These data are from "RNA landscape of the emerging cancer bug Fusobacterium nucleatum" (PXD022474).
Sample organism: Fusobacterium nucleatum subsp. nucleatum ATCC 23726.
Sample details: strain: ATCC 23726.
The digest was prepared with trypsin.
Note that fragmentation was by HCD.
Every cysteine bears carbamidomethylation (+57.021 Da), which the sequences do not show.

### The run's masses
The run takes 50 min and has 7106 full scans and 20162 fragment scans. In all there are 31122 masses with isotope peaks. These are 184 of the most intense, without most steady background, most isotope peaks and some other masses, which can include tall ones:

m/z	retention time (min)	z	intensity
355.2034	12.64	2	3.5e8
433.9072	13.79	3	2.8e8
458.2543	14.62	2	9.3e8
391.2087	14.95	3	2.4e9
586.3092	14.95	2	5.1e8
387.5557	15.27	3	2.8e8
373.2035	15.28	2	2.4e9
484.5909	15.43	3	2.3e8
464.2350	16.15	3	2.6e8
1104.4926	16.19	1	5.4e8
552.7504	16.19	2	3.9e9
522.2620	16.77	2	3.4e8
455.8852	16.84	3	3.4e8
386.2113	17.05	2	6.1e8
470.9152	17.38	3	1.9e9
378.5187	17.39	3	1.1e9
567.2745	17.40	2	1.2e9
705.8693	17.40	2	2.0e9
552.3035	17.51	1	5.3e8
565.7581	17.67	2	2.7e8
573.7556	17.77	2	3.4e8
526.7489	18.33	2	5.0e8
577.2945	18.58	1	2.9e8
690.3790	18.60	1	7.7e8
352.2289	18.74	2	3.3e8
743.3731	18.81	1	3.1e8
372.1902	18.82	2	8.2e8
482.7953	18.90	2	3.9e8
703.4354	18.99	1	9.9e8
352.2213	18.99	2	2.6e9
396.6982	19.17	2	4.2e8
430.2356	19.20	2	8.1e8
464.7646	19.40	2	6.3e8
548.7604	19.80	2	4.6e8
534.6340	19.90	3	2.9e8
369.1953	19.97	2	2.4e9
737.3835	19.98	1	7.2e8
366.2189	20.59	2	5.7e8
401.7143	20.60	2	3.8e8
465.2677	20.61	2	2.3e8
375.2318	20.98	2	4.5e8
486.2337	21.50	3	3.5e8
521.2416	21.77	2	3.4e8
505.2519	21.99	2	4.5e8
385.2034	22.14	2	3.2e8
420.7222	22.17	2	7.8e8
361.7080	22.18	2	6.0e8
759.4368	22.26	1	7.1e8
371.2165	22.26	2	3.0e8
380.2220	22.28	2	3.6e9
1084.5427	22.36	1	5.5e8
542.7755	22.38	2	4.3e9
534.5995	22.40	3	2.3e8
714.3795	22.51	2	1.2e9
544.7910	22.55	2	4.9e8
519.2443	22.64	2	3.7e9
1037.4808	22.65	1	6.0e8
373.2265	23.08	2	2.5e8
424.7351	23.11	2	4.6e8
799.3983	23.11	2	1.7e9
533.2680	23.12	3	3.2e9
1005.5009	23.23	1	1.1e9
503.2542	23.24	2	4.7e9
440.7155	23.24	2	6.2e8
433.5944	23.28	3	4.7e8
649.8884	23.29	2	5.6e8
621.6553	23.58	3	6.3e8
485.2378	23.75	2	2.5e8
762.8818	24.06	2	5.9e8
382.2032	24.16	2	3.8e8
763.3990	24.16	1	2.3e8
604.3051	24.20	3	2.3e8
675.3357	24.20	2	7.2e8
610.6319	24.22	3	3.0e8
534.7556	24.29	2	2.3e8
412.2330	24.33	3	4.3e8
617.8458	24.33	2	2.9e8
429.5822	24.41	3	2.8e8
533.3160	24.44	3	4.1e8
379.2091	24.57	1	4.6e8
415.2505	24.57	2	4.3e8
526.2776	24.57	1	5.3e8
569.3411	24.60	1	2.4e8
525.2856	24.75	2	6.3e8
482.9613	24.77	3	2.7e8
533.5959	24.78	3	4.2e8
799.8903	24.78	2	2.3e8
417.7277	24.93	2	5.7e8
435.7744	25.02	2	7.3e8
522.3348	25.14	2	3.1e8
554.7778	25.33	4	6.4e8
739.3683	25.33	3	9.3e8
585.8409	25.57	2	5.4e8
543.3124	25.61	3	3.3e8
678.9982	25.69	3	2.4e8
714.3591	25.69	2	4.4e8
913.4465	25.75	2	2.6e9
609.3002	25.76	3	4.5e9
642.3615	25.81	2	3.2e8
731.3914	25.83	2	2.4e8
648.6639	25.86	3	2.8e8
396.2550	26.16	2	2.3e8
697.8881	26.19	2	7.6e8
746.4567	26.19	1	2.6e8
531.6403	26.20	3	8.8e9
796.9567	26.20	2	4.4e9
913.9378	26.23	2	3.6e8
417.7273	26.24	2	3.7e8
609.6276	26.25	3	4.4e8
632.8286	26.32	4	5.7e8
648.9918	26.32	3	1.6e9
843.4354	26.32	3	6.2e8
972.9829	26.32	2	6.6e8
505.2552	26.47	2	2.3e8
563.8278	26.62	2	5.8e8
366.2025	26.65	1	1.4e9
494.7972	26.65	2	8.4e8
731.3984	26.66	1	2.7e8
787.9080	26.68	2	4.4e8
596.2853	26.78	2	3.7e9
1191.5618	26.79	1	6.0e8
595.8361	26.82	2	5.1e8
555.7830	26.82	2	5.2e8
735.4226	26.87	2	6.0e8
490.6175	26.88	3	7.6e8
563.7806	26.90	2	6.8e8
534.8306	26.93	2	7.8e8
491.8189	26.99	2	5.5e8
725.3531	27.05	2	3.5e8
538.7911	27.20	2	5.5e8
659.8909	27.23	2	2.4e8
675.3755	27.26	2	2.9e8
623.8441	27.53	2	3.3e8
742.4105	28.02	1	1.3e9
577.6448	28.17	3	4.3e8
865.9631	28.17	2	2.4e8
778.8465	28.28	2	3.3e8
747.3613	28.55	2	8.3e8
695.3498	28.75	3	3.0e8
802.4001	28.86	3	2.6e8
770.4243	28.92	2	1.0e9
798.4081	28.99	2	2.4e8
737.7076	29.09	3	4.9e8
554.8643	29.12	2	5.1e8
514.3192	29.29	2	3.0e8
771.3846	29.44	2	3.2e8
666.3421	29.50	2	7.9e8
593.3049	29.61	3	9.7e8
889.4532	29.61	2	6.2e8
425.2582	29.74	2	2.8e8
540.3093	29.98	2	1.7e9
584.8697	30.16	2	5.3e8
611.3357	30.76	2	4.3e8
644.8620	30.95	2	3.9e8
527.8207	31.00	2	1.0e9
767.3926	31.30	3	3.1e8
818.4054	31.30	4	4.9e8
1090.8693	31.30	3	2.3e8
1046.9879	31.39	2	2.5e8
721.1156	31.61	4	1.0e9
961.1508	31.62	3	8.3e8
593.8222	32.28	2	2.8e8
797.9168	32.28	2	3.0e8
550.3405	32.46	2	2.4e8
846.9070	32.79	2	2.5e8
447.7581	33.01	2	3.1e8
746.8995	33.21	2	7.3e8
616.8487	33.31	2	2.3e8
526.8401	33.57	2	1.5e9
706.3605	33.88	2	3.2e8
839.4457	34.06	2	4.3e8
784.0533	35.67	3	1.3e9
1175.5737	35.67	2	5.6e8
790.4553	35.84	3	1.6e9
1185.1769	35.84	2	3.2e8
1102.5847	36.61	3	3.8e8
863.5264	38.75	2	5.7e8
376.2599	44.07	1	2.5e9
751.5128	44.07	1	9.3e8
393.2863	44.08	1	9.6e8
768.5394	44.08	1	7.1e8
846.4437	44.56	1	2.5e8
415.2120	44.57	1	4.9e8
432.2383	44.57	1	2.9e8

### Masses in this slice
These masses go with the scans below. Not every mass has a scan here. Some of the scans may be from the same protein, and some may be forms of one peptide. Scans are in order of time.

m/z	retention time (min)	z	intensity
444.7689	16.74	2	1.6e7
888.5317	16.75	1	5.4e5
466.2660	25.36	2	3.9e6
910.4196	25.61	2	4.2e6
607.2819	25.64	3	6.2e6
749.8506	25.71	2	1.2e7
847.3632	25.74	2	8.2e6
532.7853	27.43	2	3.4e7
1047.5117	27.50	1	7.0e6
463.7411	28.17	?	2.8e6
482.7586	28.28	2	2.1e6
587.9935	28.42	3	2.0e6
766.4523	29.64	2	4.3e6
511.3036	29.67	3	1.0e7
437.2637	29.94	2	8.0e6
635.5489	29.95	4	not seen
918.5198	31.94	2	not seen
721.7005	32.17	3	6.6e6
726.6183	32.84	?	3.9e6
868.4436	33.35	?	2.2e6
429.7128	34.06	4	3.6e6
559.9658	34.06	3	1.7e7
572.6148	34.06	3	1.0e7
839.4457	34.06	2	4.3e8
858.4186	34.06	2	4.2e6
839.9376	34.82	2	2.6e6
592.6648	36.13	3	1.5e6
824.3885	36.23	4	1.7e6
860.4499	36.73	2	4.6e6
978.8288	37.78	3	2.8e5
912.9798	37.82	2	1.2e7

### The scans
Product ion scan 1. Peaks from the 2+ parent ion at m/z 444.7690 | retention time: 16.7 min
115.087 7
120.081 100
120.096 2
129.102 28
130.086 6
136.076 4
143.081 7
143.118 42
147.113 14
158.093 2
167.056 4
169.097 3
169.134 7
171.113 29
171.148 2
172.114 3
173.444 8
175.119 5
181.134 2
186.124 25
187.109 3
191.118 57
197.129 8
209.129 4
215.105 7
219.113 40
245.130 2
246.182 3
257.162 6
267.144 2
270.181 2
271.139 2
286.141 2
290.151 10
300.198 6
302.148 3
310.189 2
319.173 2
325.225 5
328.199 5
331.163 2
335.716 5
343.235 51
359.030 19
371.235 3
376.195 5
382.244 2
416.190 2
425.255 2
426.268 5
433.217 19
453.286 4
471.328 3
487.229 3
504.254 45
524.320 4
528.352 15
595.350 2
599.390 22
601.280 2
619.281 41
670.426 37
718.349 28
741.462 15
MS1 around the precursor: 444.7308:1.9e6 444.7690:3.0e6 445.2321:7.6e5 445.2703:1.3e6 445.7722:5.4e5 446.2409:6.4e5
Assignment: FAAAGKPVK (very high)
Fragment matches:
| m/z | ion |
|---|---|
| 115.087 | internal AA-CO |
| 120.081 | F immonium |
| 129.102 | y1-H2O |
| 130.086 | y1-NH3 |
| 143.081 | internal AA |
| 147.113 | y1 |
| 169.134 | internal PV-CO |
| 186.124 | internal GK |
| 191.118 | a2 |
| 197.129 | internal PV |
| 219.113 | b2 |
| 246.182 | y2 |
| 257.162 | internal AGK |
| 271.139 | internal AAAG |
| 290.151 | b3 |
| 300.198 | y6++ |
| 325.225 | y3-H2O |
| 328.199 | internal AAGK |
| 335.716 | y7++ |
| 343.235 | y3 |
| 371.235 | y8++ |
| 382.244 | internal GKPV |
| 471.328 | y4 |
| 528.352 | y5 |
| 599.390 | y6 |
| 670.426 | y7 |
| 741.462 | y8 |

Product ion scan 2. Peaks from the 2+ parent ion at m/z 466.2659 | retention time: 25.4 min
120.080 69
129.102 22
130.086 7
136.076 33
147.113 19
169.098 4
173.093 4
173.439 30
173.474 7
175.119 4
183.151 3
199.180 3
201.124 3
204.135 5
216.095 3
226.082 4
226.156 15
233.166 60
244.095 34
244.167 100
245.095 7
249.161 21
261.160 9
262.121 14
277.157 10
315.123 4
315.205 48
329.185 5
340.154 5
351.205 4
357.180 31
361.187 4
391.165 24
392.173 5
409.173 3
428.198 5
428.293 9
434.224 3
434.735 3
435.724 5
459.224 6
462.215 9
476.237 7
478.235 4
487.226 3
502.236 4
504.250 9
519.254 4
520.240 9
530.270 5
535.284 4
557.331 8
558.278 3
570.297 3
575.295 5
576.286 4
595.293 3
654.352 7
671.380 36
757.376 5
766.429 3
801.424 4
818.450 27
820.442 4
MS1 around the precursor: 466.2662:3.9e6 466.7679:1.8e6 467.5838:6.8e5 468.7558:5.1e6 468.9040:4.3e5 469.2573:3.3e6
Assignment: IFNEIAPK (very high)
Fragment matches:
| m/z | ion |
|---|---|
| 120.080 | F immonium |
| 129.102 | y1-H2O |
| 130.086 | y1-NH3 |
| 147.113 | y1 |
| 169.098 | internal AP |
| 226.082 | internal NE-H2O |
| 226.156 | y2-H2O |
| 233.166 | a2 |
| 244.095 | internal NE |
| 244.167 | y2 |
| 261.160 | b2 |
| 262.121 | internal FN |
| 315.205 | y3 |
| 357.180 | internal NEI |
| 391.165 | internal FNE |
| 428.293 | y4 |
| 487.226 | b4-NH3 |
| 504.250 | b4 |
| 557.331 | y5 |
| 654.352 | y6-NH3 |
| 671.380 | y6 |
| 801.424 | y7-NH3 |
| 818.450 | y7 |

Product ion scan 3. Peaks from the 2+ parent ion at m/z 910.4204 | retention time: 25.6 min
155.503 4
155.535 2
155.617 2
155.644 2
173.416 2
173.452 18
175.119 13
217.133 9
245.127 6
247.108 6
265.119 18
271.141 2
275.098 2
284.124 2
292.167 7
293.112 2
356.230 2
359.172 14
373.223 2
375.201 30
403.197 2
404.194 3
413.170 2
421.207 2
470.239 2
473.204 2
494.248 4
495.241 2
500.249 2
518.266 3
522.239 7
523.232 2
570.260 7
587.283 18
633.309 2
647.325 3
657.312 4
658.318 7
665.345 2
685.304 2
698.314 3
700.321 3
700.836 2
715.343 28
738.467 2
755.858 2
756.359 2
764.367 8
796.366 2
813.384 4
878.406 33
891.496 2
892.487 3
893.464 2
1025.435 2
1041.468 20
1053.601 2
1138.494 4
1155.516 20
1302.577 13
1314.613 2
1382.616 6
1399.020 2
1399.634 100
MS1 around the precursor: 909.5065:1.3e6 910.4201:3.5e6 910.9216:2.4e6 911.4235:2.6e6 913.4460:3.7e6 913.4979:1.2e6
Assignment: EYKPFNYYGAPDAER (very high)
Fragment matches:
| m/z | ion |
|---|---|
| 175.119 | y1 |
| 217.133 | internal PF-CO |
| 245.127 | internal PF |
| 265.119 | a2 |
| 275.098 | b2-H2O |
| 284.124 | internal APD |
| 292.167 | internal YK |
| 293.112 | b2 |
| 359.172 | internal PFN |
| 373.223 | internal KPF |
| 375.201 | y3 |
| 403.197 | b3-H2O |
| 413.170 | internal PDAE |
| 421.207 | b3 |
| 473.204 | y4-NH3 |
| 500.249 | b4-H2O |
| 518.266 | b4 |
| 522.239 | internal PFNY |
| 570.260 | y5-NH3 |
| 587.283 | y5 |
| 647.325 | b5-H2O |
| 658.318 | y6 |
| 685.304 | internal PFNYY |
| 698.314 | y7-NH3 |
| 700.321 | y12++ |
| 715.343 | y7 |
| 755.858 | y13-NH3++ |
| 756.359 | y13-NH3++ isotope |
| 764.367 | y13++ |
| 878.406 | y8 |
| 1041.468 | y9 |
| 1138.494 | y10-NH3 |
| 1155.516 | y10 |
| 1302.577 | y11 |
| 1382.616 | y12-NH3 |
| 1399.634 | y12 |

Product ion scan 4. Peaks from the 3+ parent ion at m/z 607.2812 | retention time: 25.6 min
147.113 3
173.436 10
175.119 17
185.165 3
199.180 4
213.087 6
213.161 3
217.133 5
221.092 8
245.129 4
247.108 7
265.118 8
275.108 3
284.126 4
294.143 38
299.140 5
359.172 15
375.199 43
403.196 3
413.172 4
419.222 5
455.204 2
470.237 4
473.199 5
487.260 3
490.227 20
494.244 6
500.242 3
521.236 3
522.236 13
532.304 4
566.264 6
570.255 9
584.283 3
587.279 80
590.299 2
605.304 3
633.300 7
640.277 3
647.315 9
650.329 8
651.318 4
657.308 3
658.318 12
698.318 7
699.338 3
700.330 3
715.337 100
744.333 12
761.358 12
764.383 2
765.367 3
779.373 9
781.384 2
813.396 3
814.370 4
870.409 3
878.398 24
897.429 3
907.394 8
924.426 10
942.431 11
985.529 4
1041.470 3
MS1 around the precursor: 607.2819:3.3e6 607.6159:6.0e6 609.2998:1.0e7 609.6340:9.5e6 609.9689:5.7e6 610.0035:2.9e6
The same neutral mass as scan 3, in a different charge state and at about the same time. Shared peaks include scan 3's y1, y3, y5, y6, y7, y8 and y9.
Assignment: EYKPFNYYGAPDAER (very high)
Fragment matches:
| m/z | ion |
|---|---|
| 175.119 | y1 |
| 213.087 | internal PD |
| 217.133 | internal PF-CO |
| 221.092 | internal YG |
| 245.129 | internal PF |
| 265.118 | a2 |
| 284.126 | internal APD |
| 294.143 | y5++ |
| 359.172 | internal PFN |
| 375.199 | y3 |
| 403.196 | b3-H2O |
| 473.199 | y4-NH3 |
| 490.227 | y4 |
| 521.236 | y9++ |
| 522.236 | internal PFNY |
| 570.255 | y5-NH3 |
| 587.279 | y5 |
| 647.315 | b5-H2O |
| 658.318 | y6 |
| 698.318 | y7-NH3 |
| 715.337 | y7 |
| 761.358 | b6-H2O |
| 779.373 | b6 |
| 878.398 | y8 |
| 924.426 | b7-H2O |
| 942.431 | b7 |
| 1041.470 | y9 |

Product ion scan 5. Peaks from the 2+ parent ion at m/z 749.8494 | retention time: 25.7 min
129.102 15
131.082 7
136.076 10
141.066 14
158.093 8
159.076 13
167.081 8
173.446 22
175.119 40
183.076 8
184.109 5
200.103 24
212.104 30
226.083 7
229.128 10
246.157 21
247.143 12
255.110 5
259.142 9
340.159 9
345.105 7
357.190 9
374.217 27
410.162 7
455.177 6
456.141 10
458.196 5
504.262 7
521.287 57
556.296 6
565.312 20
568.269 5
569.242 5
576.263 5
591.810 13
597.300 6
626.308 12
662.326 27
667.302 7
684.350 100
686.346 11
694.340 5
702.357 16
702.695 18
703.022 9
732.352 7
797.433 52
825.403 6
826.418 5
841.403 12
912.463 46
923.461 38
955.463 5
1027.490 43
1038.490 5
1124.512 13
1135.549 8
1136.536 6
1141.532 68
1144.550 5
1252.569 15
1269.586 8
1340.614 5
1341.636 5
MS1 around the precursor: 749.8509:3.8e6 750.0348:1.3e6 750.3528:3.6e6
Assignment: GTAQNDDIYFQAR (very high)
Fragment matches:
| m/z | ion |
|---|---|
| 131.082 | a2 |
| 136.076 | Y immonium |
| 141.066 | b2-H2O |
| 158.093 | y1-NH3 |
| 159.076 | b2 |
| 175.119 | y1 |
| 200.103 | internal AQ |
| 212.104 | b3-H2O |
| 229.128 | y2-NH3 |
| 246.157 | y2 |
| 340.159 | b4-H2O |
| 345.105 | internal NDD |
| 357.190 | y3-NH3 |
| 374.217 | y3 |
| 504.262 | y4-NH3 |
| 521.287 | y4 |
| 684.350 | y5 |
| 797.433 | y6 |
| 912.463 | y7 |
| 1027.490 | y8 |
| 1124.512 | y9-NH3 |
| 1141.532 | y9 |
| 1252.569 | y10-NH3 |
| 1269.586 | y10 |

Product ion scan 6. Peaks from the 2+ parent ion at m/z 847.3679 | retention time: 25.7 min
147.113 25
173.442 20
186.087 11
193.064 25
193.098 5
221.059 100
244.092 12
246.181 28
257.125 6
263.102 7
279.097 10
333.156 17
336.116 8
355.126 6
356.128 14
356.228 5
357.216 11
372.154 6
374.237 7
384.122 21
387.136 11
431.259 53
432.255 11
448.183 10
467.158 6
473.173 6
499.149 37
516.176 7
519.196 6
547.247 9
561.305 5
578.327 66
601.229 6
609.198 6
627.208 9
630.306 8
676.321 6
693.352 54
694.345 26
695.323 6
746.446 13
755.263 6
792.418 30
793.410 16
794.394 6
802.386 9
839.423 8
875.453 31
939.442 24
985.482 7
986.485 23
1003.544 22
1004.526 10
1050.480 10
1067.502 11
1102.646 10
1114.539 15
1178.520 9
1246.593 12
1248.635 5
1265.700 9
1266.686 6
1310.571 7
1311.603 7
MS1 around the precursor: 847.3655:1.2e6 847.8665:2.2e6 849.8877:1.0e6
Assignment: M(+31.99)GYDQQM(+15.99)VDFGQVK (high)
Fragment matches:
| m/z | ion |
|---|---|
| 147.113 | y1 |
| 186.087 | internal GQ |
| 193.064 | a2 |
| 221.059 | b2 |
| 244.092 | internal DQ |
| 246.181 | y2 |
| 257.125 | internal QQ |
| 263.102 | internal DF |
| 279.097 | internal YD |
| 333.156 | internal FGQ |
| 336.116 | internal GYD |
| 356.128 | a3 |
| 356.228 | y3-H2O |
| 357.216 | y3-NH3 |
| 374.237 | y3 |
| 384.122 | b3 |
| 431.259 | y4 |
| 448.183 | internal DFGQ |
| 499.149 | b4 |
| 561.305 | y5-NH3 |
| 578.327 | y5 |
| 609.198 | b5-H2O |
| 627.208 | b5 |
| 676.321 | y6-NH3 |
| 693.352 | y6 |
| 755.263 | b6 |
| 792.418 | y7 |
| 875.453 | y8-CH4SO |
| 939.442 | y8 |
| 1050.480 | y9-NH3 |
| 1067.502 | y9 |
| 1246.593 | y11-CH4SO |

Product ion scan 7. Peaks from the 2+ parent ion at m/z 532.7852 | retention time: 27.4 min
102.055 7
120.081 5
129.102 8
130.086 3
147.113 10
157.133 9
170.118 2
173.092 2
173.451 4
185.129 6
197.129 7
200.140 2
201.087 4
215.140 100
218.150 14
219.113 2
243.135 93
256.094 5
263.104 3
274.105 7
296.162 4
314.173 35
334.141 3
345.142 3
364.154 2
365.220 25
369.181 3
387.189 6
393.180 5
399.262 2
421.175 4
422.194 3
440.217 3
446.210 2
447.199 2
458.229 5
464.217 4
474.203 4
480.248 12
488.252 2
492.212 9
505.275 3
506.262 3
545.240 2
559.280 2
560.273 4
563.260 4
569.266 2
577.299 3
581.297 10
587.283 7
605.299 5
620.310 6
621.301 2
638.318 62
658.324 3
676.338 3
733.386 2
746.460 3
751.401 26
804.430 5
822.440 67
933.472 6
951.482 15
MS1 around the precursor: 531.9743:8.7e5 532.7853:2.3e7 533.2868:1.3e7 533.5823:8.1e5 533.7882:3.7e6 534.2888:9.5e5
Assignment: LEALGTDFAK (very high)
Fragment matches:
| m/z | ion |
|---|---|
| 102.055 | E immonium |
| 120.081 | F immonium |
| 129.102 | y1-H2O |
| 130.086 | y1-NH3 |
| 147.113 | y1 |
| 157.133 | internal AL-CO |
| 173.092 | internal EA-CO |
| 185.129 | internal AL |
| 200.140 | y2-H2O |
| 201.087 | internal EA |
| 215.140 | a2 |
| 218.150 | y2 |
| 219.113 | internal FA |
| 243.135 | b2 |
| 256.094 | internal GTD-H2O |
| 263.104 | internal DF |
| 274.105 | internal GTD |
| 296.162 | b3-H2O |
| 314.173 | b3 |
| 334.141 | internal DFA |
| 364.154 | internal TDF |
| 365.220 | y3 |
| 387.189 | internal LGTD |
| 421.175 | internal GTDF |
| 480.248 | y4 |
| 581.297 | y5 |
| 620.310 | y6-H2O |
| 638.318 | y6 |
| 733.386 | y7-H2O |
| 751.401 | y7 |
| 804.430 | y8-H2O |
| 822.440 | y8 |
| 933.472 | y9-H2O |
| 951.482 | y9 |

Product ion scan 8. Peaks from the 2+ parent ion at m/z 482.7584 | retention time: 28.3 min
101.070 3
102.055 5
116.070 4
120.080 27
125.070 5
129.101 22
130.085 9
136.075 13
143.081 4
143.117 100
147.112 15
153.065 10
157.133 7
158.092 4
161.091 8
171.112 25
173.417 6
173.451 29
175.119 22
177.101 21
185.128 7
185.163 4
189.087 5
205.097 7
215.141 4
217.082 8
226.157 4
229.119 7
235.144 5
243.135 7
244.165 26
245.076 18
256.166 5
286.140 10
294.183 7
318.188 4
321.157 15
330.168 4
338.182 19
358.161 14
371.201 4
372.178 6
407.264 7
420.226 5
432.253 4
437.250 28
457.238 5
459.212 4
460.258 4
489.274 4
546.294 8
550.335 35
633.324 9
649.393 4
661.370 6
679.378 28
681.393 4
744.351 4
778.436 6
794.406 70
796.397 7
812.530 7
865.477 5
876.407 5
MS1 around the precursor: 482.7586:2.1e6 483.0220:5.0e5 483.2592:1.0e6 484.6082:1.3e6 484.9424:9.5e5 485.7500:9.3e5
Assignment: GLDELVYR (very high)
Fragment matches:
| m/z | ion |
|---|---|
| 102.055 | E immonium |
| 136.075 | Y immonium |
| 143.117 | a2 |
| 158.092 | y1-NH3 |
| 171.112 | b2 |
| 175.119 | y1 |
| 215.141 | internal EL-CO |
| 217.082 | internal DE-CO |
| 229.119 | internal LD |
| 243.135 | internal EL |
| 245.076 | internal DE |
| 286.140 | b3 |
| 321.157 | y2-NH3 |
| 338.182 | y2 |
| 358.161 | internal LDE |
| 420.226 | y3-NH3 |
| 437.250 | y3 |
| 550.335 | y4 |
| 661.370 | y5-H2O |
| 679.378 | y5 |
| 794.406 | y6 |

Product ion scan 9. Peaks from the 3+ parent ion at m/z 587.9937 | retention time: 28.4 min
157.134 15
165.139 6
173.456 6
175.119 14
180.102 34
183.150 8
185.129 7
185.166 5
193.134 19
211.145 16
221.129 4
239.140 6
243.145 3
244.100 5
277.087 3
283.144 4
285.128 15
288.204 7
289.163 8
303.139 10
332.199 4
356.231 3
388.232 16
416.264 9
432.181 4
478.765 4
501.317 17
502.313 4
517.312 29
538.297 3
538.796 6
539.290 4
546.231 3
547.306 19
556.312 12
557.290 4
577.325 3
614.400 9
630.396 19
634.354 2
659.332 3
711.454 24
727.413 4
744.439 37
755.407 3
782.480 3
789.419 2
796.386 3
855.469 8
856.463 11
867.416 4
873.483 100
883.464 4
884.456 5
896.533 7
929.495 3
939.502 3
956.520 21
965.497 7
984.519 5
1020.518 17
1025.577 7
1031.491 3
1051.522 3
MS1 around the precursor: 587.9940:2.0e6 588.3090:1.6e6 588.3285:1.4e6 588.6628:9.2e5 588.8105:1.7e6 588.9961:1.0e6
Assignment: ALFYNKENAPLIVGGR (very high)
Fragment matches:
| m/z | ion |
|---|---|
| 157.134 | a2 |
| 175.119 | y1 |
| 185.129 | b2 |
| 289.163 | y3 |
| 332.199 | b3 |
| 356.231 | y7++ |
| 388.232 | y4 |
| 501.317 | y5 |
| 614.400 | y6 |
| 711.454 | y7 |
| 896.533 | y9 |
| 1025.577 | y10 |
| 1051.522 | b9 |

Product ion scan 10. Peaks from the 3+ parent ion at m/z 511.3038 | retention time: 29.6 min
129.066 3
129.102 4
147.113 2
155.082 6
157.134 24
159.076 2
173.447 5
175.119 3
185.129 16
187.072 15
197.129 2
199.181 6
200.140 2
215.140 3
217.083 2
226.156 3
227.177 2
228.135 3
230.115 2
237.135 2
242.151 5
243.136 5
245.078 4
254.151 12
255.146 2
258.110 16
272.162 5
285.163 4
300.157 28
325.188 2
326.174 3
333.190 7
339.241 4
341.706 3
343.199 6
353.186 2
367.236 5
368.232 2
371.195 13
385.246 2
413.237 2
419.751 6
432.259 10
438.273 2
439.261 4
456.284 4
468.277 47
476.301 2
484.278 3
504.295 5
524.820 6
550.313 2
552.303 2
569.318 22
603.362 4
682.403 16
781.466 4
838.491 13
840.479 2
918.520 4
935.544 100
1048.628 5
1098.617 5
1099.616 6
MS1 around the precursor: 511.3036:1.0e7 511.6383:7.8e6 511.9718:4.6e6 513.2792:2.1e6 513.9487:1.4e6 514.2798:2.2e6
Assignment: IAGELLPGVIHVSAR (very high)
Fragment matches:
| m/z | ion |
|---|---|
| 129.066 | internal AG |
| 155.082 | internal PG |
| 157.134 | a2 |
| 159.076 | internal SA |
| 175.119 | y1 |
| 185.129 | b2 |
| 187.072 | internal GE |
| 199.181 | internal LL-CO |
| 215.140 | internal EL-CO |
| 227.177 | internal LL |
| 237.135 | internal HV |
| 242.151 | b3 |
| 243.136 | internal EL |
| 254.151 | internal PGV |
| 258.110 | internal AGE |
| 285.163 | y5++ |
| 300.157 | internal GEL |
| 333.190 | y3 |
| 341.706 | y6++ |
| 343.199 | a4 |
| 353.186 | b4-H2O |
| 367.236 | internal LPGV |
| 371.195 | b4 |
| 419.751 | y8++ |
| 432.259 | y4 |
| 456.284 | a5 |
| 468.277 | y9++ |
| 484.278 | b5 |
| 504.295 | internal PGVIH |
| 524.820 | y10++ |
| 569.318 | y5 |
| 603.362 | internal PGVIHV |
| 682.403 | y6 |
| 781.466 | y7 |
| 838.491 | y8 |
| 918.520 | y9-NH3 |
| 935.544 | y9 |
| 1048.628 | y10 |

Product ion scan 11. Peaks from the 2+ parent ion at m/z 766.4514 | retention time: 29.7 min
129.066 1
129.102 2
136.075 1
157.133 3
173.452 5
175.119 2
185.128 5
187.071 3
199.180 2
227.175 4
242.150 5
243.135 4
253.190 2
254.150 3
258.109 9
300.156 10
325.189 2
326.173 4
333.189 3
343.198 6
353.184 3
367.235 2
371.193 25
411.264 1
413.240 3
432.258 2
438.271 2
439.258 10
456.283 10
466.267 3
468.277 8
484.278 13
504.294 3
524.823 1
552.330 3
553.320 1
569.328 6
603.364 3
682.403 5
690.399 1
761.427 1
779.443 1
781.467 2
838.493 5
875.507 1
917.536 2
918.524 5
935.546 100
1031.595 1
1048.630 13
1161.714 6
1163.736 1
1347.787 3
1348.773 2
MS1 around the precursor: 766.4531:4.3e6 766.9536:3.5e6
Same neutral mass as scan 10, in a different charge state and at about the same time. The peaks in common include scan 10's y4, y6, y7, y8, y9, y9++, y10 and y10++.
Assignment: IAGELLPGVIHVSAR (very high)
Fragment matches:
| m/z | ion |
|---|---|
| 129.066 | internal AG |
| 157.133 | a2 |
| 175.119 | y1 |
| 185.128 | b2 |
| 187.071 | internal GE |
| 199.180 | internal LL-CO |
| 227.175 | internal LL |
| 242.150 | b3 |
| 243.135 | internal EL |
| 254.150 | internal PGV |
| 258.109 | internal AGE |
| 300.156 | internal GEL |
| 333.189 | y3 |
| 343.198 | a4 |
| 353.184 | b4-H2O |
| 367.235 | internal LPGV |
| 371.193 | b4 |
| 413.240 | internal GELL |
| 432.258 | y4 |
| 456.283 | a5 |
| 466.267 | b5-H2O |
| 468.277 | y9++ |
| 484.278 | b5 |
| 504.294 | internal PGVIH |
| 524.823 | y10++ |
| 603.364 | internal PGVIHV |
| 682.403 | y6 |
| 781.467 | y7 |
| 838.493 | y8 |
| 917.536 | y9-H2O |
| 918.524 | y9-NH3 |
| 935.546 | y9 |
| 1031.595 | y10-NH3 |
| 1048.630 | y10 |
| 1161.714 | y11 |
| 1347.787 | y13 |

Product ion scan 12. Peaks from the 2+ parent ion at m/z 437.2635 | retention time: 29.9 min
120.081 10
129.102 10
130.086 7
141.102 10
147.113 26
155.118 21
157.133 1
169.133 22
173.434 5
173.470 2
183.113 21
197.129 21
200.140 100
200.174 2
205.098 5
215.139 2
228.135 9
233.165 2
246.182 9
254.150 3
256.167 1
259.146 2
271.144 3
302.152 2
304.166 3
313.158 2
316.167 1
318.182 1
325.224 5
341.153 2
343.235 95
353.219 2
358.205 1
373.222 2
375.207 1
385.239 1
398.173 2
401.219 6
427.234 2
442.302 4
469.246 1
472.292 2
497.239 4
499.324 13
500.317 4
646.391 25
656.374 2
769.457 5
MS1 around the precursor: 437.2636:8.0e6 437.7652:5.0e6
Assignment: NIFGVPVK (very high)
Fragment matches:
| m/z | ion |
|---|---|
| 120.081 | F immonium |
| 129.102 | y1-H2O |
| 130.086 | y1-NH3 |
| 147.113 | y1 |
| 169.133 | internal VP-CO |
| 197.129 | internal VP |
| 200.140 | a2 |
| 205.098 | internal FG |
| 228.135 | b2 |
| 246.182 | y2 |
| 254.150 | internal GVP |
| 304.166 | internal FGV |
| 318.182 | internal IFG |
| 325.224 | y3-H2O |
| 343.235 | y3 |
| 353.219 | internal GVPV |
| 375.207 | b3 |
| 401.219 | internal FGVP |
| 442.302 | y4 |
| 499.324 | y5 |
| 646.391 | y6 |

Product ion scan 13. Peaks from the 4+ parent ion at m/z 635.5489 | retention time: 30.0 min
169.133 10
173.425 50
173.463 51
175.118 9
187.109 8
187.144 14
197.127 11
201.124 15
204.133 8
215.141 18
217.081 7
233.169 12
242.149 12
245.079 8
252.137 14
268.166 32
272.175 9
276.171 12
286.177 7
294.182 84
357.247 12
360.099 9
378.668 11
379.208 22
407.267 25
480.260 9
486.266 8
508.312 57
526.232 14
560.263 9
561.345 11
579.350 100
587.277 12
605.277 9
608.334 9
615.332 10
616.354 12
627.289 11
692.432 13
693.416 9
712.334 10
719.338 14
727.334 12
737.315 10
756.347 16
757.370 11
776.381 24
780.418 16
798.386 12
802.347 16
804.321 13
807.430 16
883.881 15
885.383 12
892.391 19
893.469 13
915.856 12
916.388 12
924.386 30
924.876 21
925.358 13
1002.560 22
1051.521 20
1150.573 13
Assignment: IQHTM(+15.99)EENM(+15.99)DKVDEDIATLFK (very high)
Fragment matches:
| m/z | ion |
|---|---|
| 187.144 | internal TL-CO |
| 197.127 | internal TL-H2O |
| 204.133 | y3++ |
| 215.141 | internal TL |
| 217.081 | internal DE-CO |
| 242.149 | b2 |
| 245.079 | internal DE |
| 268.166 | internal IAT-H2O |
| 276.171 | y2-H2O |
| 286.177 | internal IAT |
| 294.182 | y2 |
| 378.668 | b6++ |
| 379.208 | b3 |
| 407.267 | y3 |
| 480.260 | b4 |
| 508.312 | y4 |
| 561.345 | y5-H2O |
| 579.350 | y5 |
| 627.289 | b5 |
| 692.432 | y6 |
| 756.347 | b6 |
| 802.347 | b13++ |
| 885.383 | b7 |
| 915.856 | b15-NH3++ |
| 924.386 | b15++ |
| 1051.521 | y9 |

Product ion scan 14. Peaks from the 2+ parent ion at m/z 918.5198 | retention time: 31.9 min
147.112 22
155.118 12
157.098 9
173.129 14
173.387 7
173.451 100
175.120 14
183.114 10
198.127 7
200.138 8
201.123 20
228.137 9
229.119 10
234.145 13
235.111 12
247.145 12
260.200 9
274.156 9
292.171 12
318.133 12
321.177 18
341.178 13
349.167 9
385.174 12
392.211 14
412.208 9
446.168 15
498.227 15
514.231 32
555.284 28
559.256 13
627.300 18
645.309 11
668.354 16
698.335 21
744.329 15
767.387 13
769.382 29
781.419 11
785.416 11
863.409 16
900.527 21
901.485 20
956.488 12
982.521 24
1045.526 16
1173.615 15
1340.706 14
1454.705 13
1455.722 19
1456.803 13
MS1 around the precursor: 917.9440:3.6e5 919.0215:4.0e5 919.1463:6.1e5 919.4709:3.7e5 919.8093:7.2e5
Assignment: no confident match

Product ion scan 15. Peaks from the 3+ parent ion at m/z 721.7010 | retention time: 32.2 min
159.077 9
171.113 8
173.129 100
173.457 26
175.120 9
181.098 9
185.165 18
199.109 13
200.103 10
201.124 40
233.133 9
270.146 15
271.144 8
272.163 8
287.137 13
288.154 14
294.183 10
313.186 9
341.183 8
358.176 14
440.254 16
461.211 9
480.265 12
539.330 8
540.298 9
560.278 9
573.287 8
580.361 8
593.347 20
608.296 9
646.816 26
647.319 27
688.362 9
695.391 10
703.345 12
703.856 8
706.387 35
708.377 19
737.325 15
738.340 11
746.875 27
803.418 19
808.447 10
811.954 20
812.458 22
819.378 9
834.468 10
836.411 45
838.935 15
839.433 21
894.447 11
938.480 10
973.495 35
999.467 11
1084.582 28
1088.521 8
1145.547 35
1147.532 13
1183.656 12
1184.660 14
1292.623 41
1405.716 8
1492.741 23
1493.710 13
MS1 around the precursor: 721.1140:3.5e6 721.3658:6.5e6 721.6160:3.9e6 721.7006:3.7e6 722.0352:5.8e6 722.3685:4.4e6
Assignment: SLSAQALSIFGDHQDIYAAR (very high)
Fragment matches:
| m/z | ion |
|---|---|
| 159.077 | internal SA |
| 173.129 | a2 |
| 175.120 | y1 |
| 201.124 | b2 |
| 270.146 | b3-H2O |
| 271.144 | internal AQA |
| 272.163 | internal LSA |
| 287.137 | internal SAQ |
| 288.154 | b3 |
| 341.183 | b4-H2O |
| 358.176 | internal SAQA |
| 480.265 | y4 |
| 573.287 | y10++ |
| 593.347 | y5 |
| 646.816 | y11++ |
| 647.319 | y11++ isotope |
| 703.345 | y12++ |
| 708.377 | y6 |
| 738.340 | y13-NH3++ |
| 746.875 | y13++ |
| 803.418 | y14++ |
| 838.935 | y15++ |
| 839.433 | y15++ isotope |
| 894.447 | y16-NH3++ |
| 938.480 | y17++ |
| 973.495 | y8 |
| 1088.521 | y9 |
| 1145.547 | y10 |
| 1292.623 | y11 |
| 1405.716 | y12 |
| 1492.741 | y13 |

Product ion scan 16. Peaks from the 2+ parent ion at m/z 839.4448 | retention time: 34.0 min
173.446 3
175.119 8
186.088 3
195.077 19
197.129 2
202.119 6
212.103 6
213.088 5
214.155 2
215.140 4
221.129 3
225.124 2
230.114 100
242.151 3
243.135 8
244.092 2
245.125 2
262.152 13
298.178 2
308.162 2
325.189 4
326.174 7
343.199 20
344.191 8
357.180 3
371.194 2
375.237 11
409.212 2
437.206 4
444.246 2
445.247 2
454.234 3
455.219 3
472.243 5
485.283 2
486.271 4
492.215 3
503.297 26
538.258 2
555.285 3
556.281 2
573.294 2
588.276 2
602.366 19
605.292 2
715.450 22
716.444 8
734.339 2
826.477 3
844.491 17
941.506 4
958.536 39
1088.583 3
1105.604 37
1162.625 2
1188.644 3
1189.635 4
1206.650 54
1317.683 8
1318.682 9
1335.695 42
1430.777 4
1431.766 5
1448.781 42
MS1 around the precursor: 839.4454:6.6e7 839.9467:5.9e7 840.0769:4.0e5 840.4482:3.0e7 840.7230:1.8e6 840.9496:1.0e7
Assignment: TQLETFNELVQLSR (very high)
Fragment matches:
| m/z | ion |
|---|---|
| 175.119 | y1 |
| 202.119 | a2 |
| 212.103 | b2-H2O |
| 213.088 | b2-NH3 |
| 214.155 | internal QL-CO |
| 215.140 | internal LE-CO |
| 225.124 | internal LE-H2O |
| 230.114 | b2 |
| 242.151 | internal QL |
| 243.135 | internal LE |
| 244.092 | internal NE |
| 245.125 | y2-NH3 |
| 262.152 | y2 |
| 325.189 | b3-H2O |
| 326.174 | b3-NH3 |
| 343.199 | b3 |
| 357.180 | internal NEL |
| 371.194 | internal QLE |
| 375.237 | y3 |
| 444.246 | a4 |
| 454.234 | b4-H2O |
| 455.219 | b4-NH3 |
| 472.243 | b4 |
| 485.283 | y4-H2O |
| 486.271 | y4-NH3 |
| 503.297 | y4 |
| 555.285 | b5-H2O |
| 573.294 | b5 |
| 602.366 | y5 |
| 715.450 | y6 |
| 826.477 | y7-H2O |
| 844.491 | y7 |
| 941.506 | y8-NH3 |
| 958.536 | y8 |
| 1088.583 | y9-NH3 |
| 1105.604 | y9 |
| 1188.644 | y10-H2O |
| 1189.635 | y10-NH3 |
| 1206.650 | y10 |
| 1317.683 | y11-H2O |
| 1318.682 | y11-NH3 |
| 1335.695 | y11 |
| 1430.777 | y12-H2O |
| 1431.766 | y12-NH3 |
| 1448.781 | y12 |

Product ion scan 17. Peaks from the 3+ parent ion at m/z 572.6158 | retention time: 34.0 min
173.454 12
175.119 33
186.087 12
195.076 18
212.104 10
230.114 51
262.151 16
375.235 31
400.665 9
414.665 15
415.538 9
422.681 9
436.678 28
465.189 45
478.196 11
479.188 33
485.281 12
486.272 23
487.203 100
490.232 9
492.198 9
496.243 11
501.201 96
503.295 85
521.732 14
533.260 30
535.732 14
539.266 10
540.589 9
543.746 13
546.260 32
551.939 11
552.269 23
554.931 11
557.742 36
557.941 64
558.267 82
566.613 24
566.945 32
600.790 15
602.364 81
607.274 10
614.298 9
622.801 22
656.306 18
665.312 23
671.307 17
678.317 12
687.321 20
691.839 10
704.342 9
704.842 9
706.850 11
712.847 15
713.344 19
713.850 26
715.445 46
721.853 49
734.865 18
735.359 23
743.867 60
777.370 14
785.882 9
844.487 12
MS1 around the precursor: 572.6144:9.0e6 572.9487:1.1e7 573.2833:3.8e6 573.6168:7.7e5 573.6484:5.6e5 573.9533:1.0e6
Against scan 16, the neutral mass is about 37.95 Da heavier. Recurring here: that scan's b2, y1, y2, y3, y4, y5 and y6.
Assignment: TQLETFNELVQLSR + a calcium ion in place of two protons (+37.947 Da) (site open) (high)
Fragment matches:
| m/z | ion |
|---|---|
| 175.119 | y1 |
| 212.104 | b2-H2O |
| 230.114 | b2 |
| 262.151 | y2 |
| 375.235 | y3 |
| 485.281 | y4-H2O |
| 486.272 | y4-NH3 |
| 490.232 | y8-NH3++ |
| 496.243 | y12+++ |
| 503.295 | y4 |
| 566.613 | precursor-H2O+++ |
| 566.945 | precursor-H2O+++ isotope |
| 602.364 | y5 |
| 622.801 | y10++ |
| 678.317 | y11-H2O++ |
| 687.321 | y11++ |
| 715.445 | y6 |
| 734.865 | y12-H2O++ |
| 743.867 | y12++ |

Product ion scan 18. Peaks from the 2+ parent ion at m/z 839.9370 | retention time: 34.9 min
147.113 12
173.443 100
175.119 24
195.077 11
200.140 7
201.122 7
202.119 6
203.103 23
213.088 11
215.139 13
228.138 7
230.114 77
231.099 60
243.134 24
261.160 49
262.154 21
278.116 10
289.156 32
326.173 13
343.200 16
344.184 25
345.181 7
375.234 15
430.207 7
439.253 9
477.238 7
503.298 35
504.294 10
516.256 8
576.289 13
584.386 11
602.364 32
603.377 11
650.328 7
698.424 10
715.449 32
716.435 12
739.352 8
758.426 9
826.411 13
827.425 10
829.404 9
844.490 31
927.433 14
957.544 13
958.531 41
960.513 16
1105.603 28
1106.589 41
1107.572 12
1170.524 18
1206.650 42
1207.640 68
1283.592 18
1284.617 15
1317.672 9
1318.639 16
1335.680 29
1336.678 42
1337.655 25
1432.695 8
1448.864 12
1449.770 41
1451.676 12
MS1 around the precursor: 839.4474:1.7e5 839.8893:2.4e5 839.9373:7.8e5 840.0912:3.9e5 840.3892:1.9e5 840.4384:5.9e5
Assignment: TQ(+0.98)LETFNELVQLSR (very low); TQLETFN(+0.98)ELVQLSR (very low)
The peaks do not settle the modification site.
Fragment matches under the best match:
| m/z | ion |
|---|---|
| 175.119 | y1 |
| 203.103 | a2 |
| 213.088 | b2-H2O |
| 231.099 | b2 |
| 262.154 | y2 |
| 326.173 | b3-H2O |
| 344.184 | b3 |
| 375.234 | y3 |
| 503.298 | y4 |
| 602.364 | y5 |
| 698.424 | y6-NH3 |
| 715.449 | y6 |
| 844.490 | y7 |
| 958.531 | y8 |
| 1105.603 | y9 |
| 1206.650 | y10 |
| 1317.672 | y11-H2O |
| 1335.680 | y11 |
| 1336.678 | y11 isotope |

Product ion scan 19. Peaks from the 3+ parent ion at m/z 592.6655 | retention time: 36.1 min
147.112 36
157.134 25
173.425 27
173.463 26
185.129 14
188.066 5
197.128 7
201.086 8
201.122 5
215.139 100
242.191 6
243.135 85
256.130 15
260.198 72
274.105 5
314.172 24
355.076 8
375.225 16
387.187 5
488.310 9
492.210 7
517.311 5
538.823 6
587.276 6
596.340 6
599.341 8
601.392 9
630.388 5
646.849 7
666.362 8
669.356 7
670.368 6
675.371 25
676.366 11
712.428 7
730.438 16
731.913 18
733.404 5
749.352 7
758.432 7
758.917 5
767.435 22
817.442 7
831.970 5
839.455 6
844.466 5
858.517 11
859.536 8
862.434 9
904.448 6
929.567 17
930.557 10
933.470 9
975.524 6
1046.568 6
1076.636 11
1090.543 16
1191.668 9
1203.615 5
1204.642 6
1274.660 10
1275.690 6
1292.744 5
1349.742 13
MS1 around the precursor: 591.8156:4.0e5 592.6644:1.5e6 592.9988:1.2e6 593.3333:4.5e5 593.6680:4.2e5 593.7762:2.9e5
Compared with scan 7, the neutral mass is about 711.42 Da heavier. Recurring here: that scan's b2, b3 and y1. Shifted by that mass: scan 7's y2 to 929.567 (y8 here), y3 to 1076.636 (y9 here), y4 to 1191.668 (y10 here), y6 to 1349.742 (y12 here).
Assignment: LEALGTDFAKEILDLK (very high)
Fragment matches:
| m/z | ion |
|---|---|
| 147.112 | y1 |
| 157.134 | internal AL-CO |
| 185.129 | internal AL |
| 201.086 | internal EA |
| 215.139 | a2 |
| 243.135 | b2 |
| 260.198 | y2 |
| 274.105 | internal GTD |
| 314.172 | b3 |
| 375.225 | y3 |
| 387.187 | internal LGTD |
| 488.310 | y4 |
| 538.823 | y9++ |
| 596.340 | y10++ |
| 601.392 | y5 |
| 666.362 | y12-H2O++ |
| 675.371 | y12++ |
| 712.428 | y6-H2O |
| 730.438 | y6 |
| 731.913 | y13++ |
| 758.432 | y14-H2O++ |
| 758.917 | y14-NH3++ |
| 767.435 | y14++ |
| 929.567 | y8 |
| 1046.568 | b10 |
| 1076.636 | y9 |
| 1191.668 | y10 |
| 1275.690 | y11-NH3 |
| 1349.742 | y12 |

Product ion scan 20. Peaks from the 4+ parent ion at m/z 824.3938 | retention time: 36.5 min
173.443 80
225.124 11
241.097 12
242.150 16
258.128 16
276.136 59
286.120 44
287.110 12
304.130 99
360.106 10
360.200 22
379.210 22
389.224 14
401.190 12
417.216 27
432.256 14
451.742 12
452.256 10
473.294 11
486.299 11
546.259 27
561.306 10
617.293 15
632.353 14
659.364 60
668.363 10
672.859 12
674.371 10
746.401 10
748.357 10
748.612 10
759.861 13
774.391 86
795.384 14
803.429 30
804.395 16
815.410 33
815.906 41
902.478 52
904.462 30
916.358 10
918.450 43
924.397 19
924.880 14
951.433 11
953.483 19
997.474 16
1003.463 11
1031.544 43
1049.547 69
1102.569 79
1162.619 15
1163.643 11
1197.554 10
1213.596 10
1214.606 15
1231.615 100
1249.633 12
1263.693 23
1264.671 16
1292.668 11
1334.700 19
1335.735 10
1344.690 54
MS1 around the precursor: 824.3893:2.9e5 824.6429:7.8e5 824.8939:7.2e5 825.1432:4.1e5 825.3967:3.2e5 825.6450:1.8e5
Against scan 13, the neutral mass is about 755.38 Da heavier. Recurring here: that scan's b2 and b3. Shifted by that mass: scan 13's y2 to 1049.547 (y8 here), y4 to 1263.693 (y10 here).
Assignment: IQHTM(+15.99)EENM(+15.99)DKVDEDIATLFKDWIANR (high)
Fragment matches:
| m/z | ion |
|---|---|
| 225.124 | b2-NH3 |
| 242.150 | b2 |
| 360.106 | internal DED |
| 360.200 | y3 |
| 379.210 | b3 |
| 451.742 | y7++ |
| 632.353 | y10++ |
| 659.364 | y5 |
| 774.391 | y6 |
| 902.478 | y7 |
| 953.483 | y16++ |
| 1031.544 | y8-H2O |
| 1049.547 | y8 |
| 1162.619 | y9 |
| 1263.693 | y10 |
| 1334.700 | y11 |

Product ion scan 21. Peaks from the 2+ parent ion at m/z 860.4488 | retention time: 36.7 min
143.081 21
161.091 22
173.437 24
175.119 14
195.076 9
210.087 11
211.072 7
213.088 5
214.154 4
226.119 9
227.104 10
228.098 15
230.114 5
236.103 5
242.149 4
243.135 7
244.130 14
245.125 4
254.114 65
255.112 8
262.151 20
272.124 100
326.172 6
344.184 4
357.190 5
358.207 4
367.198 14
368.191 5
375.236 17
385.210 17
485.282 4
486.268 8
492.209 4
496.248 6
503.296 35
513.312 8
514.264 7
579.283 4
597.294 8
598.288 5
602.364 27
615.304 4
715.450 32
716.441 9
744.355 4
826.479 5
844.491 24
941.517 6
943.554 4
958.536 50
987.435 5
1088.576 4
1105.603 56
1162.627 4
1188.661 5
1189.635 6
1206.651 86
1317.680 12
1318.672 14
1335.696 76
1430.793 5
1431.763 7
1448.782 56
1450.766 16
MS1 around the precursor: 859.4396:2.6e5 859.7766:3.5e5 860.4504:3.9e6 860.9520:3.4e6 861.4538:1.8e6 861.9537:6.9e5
Compared with scan 16, this peptide measures about 42.01 Da heavier. Recurring here: that scan's y5, y6, y7, y8, y9, y10, y11 and y12. Shifted by that mass: that scan's b2 to 272.124, b3 to 385.210, b5 to 615.304.
Assignment: (+42.01)-TQLETFNELVQLSR (moderate)
Fragment matches:
| m/z | ion |
|---|---|
| 175.119 | y1 |
| 214.154 | internal QL-CO |
| 242.149 | internal QL |
| 243.135 | internal LE |
| 244.130 | a2 |
| 245.125 | y2-NH3 |
| 254.114 | b2-H2O |
| 262.151 | y2 |
| 272.124 | b2 |
| 326.172 | internal LET-H2O |
| 344.184 | internal LET |
| 358.207 | y3-NH3 |
| 367.198 | b3-H2O |
| 375.236 | y3 |
| 385.210 | b3 |
| 485.282 | y4-H2O |
| 486.268 | y4-NH3 |
| 492.209 | internal ETFN |
| 503.296 | y4 |
| 597.294 | b5-H2O |
| 602.364 | y5 |
| 615.304 | b5 |
| 715.450 | y6 |
| 744.355 | b6-H2O |
| 826.479 | y7-H2O |
| 844.491 | y7 |
| 941.517 | y8-NH3 |
| 958.536 | y8 |
| 1088.576 | y9-NH3 |
| 1105.603 | y9 |
| 1189.635 | y10-NH3 |
| 1206.651 | y10 |
| 1317.680 | y11-H2O |
| 1318.672 | y11-NH3 |
| 1335.696 | y11 |
| 1431.763 | y12-NH3 |
| 1448.782 | y12 |

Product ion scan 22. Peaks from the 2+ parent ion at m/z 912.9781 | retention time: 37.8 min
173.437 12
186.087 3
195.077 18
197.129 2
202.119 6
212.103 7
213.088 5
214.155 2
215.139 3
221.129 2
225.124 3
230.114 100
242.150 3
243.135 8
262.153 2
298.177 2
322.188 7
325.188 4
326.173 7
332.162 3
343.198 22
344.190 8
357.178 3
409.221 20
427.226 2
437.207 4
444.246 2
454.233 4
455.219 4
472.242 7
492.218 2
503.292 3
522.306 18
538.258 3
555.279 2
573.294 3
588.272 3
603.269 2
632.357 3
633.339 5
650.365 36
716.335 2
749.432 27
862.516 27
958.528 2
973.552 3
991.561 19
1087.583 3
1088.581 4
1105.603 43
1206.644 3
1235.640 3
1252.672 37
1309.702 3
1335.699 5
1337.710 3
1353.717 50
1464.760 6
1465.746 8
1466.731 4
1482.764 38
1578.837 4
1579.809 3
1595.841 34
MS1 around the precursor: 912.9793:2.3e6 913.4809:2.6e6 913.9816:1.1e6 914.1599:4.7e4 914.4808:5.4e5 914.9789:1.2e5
Relative to scan 16, this peptide measures about 147.07 Da heavier. Shared peaks include that scan's b2, b3, b4 and b5. Shifted by that mass: that scan's y1 to 322.188 (y2 here), y2 to 409.221 (y3 here), y3 to 522.306 (y4 here), y4 to 650.365 (y5 here), y5 to 749.432 (y6 here).
Assignment: TQLETFNELVQLSRF (very high)
Fragment matches:
| m/z | ion |
|---|---|
| 202.119 | a2 |
| 212.103 | b2-H2O |
| 213.088 | b2-NH3 |
| 214.155 | internal QL-CO |
| 215.139 | internal LE-CO |
| 225.124 | internal LE-H2O |
| 230.114 | b2 |
| 242.150 | internal QL |
| 243.135 | internal LE |
| 322.188 | y2 |
| 325.188 | b3-H2O |
| 326.173 | b3-NH3 |
| 343.198 | b3 |
| 357.178 | internal NEL |
| 409.221 | y3 |
| 444.246 | a4 |
| 454.233 | b4-H2O |
| 455.219 | b4-NH3 |
| 472.242 | b4 |
| 522.306 | y4 |
| 555.279 | b5-H2O |
| 573.294 | b5 |
| 632.357 | y5-H2O |
| 633.339 | y5-NH3 |
| 650.365 | y5 |
| 749.432 | y6 |
| 862.516 | y7 |
| 973.552 | y8-H2O |
| 991.561 | y8 |
| 1087.583 | y9-H2O |
| 1088.581 | y9-NH3 |
| 1105.603 | y9 |
| 1235.640 | y10-NH3 |
| 1252.672 | y10 |
| 1335.699 | y11-H2O |
| 1353.717 | y11 |
| 1464.760 | y12-H2O |
| 1465.746 | y12-NH3 |
| 1482.764 | y12 |
| 1595.841 | y13 |

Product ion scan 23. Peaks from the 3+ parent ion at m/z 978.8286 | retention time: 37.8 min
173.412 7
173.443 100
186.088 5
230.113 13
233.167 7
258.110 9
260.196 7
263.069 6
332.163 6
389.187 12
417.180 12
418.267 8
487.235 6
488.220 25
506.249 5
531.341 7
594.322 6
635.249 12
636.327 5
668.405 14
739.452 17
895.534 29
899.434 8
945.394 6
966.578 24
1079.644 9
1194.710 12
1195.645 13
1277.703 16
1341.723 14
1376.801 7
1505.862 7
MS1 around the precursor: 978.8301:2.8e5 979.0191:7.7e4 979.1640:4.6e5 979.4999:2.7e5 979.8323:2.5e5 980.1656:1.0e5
Assignment: QTGFAM(+15.99)LATNSVQEVM(+15.99)DLAGVAHLSALK (high)
Fragment matches:
| m/z | ion |
|---|---|
| 230.113 | b2 |
| 258.110 | internal QE |
| 260.196 | y2 |
| 263.069 | internal M(+15.99)D |
| 332.163 | internal AM(+15.99)L |
| 417.180 | b4-NH3 |
| 418.267 | y4 |
| 487.235 | b5-H2O |
| 488.220 | b5-NH3 |
| 531.341 | y5 |
| 635.249 | b6-NH3 |
| 668.405 | y6 |
| 739.452 | y7 |
| 895.534 | y9 |
| 966.578 | y10 |
| 1079.644 | y11 |
| 1341.723 | y13 |

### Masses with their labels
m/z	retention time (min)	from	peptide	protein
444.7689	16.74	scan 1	FAAAGKPVK	nifJ
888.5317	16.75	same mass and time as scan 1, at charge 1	FAAAGKPVK	nifJ
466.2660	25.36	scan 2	IFNEIAPK	rplQ
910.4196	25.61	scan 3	EYKPFNYYGAPDAER	nifJ
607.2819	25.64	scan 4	EYKPFNYYGAPDAER	nifJ
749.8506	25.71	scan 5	GTAQNDDIYFQAR	nifJ
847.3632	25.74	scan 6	M(+31.99)GYDQQM(+15.99)VDFGQVK	hgdB
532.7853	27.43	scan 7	LEALGTDFAK	nifJ
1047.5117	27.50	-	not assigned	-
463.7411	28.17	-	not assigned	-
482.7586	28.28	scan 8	GLDELVYR	nifJ
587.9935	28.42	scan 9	ALFYNKENAPLIVGGR	nifJ
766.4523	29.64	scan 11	IAGELLPGVIHVSAR	nifJ
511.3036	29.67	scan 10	IAGELLPGVIHVSAR	nifJ
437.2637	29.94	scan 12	NIFGVPVK	nifJ
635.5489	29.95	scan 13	IQHTM(+15.99)EENM(+15.99)DKVDEDIATLFK	nifJ
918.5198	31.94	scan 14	not assigned	-
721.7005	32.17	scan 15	SLSAQALSIFGDHQDIYAAR	nifJ
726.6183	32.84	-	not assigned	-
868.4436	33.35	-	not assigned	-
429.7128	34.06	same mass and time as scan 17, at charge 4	TQLETFNELVQLSR plus a calcium ion in place of two protons (+37.947 Da), site not determined	hgdB
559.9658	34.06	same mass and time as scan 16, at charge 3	TQLETFNELVQLSR	hgdB
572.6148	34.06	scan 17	TQLETFNELVQLSR with a calcium ion in place of two protons (+37.947 Da) (unlocalised)	hgdB
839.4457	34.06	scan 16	TQLETFNELVQLSR	hgdB
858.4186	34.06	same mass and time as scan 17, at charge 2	TQLETFNELVQLSR with a calcium ion in place of two protons (+37.947 Da); the site is not settled	hgdB
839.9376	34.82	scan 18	TQ(+0.98)LETFNELVQLSR (only a guess)	hgdB, if the peptide is right
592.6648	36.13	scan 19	LEALGTDFAKEILDLK	nifJ
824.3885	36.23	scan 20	IQHTM(+15.99)EENM(+15.99)DKVDEDIATLFKDWIANR	nifJ
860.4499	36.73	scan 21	(+42.01)-TQLETFNELVQLSR (uncertain)	hgdB, if the peptide is right
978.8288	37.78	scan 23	QTGFAM(+15.99)LATNSVQEVM(+15.99)DLAGVAHLSALK	nifJ
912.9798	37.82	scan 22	TQLETFNELVQLSRF	hgdB

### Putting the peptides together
- Scans 1, 3, 4, 5, 7, 8, 9, 10, 11, 12, 13, 15, 19, 20 and 23: 13 peptides of Pyruvate synthase (nifJ, D5RD18). These scans cover residues 50-57, 100-162, 217-229, 257-271, 346-361, 740-747, 900-926, 943-958 and 1022-1030 of its 1188 residues.
- Scans 6, 16, 17 and 22: 3 peptides of 2-hydroxyglutaryl-CoA dehydratase D-component (hgdB, D5RC19). These scans cover residues 354-382 of its 382 residues. Scans 18 and 21 may belong here too.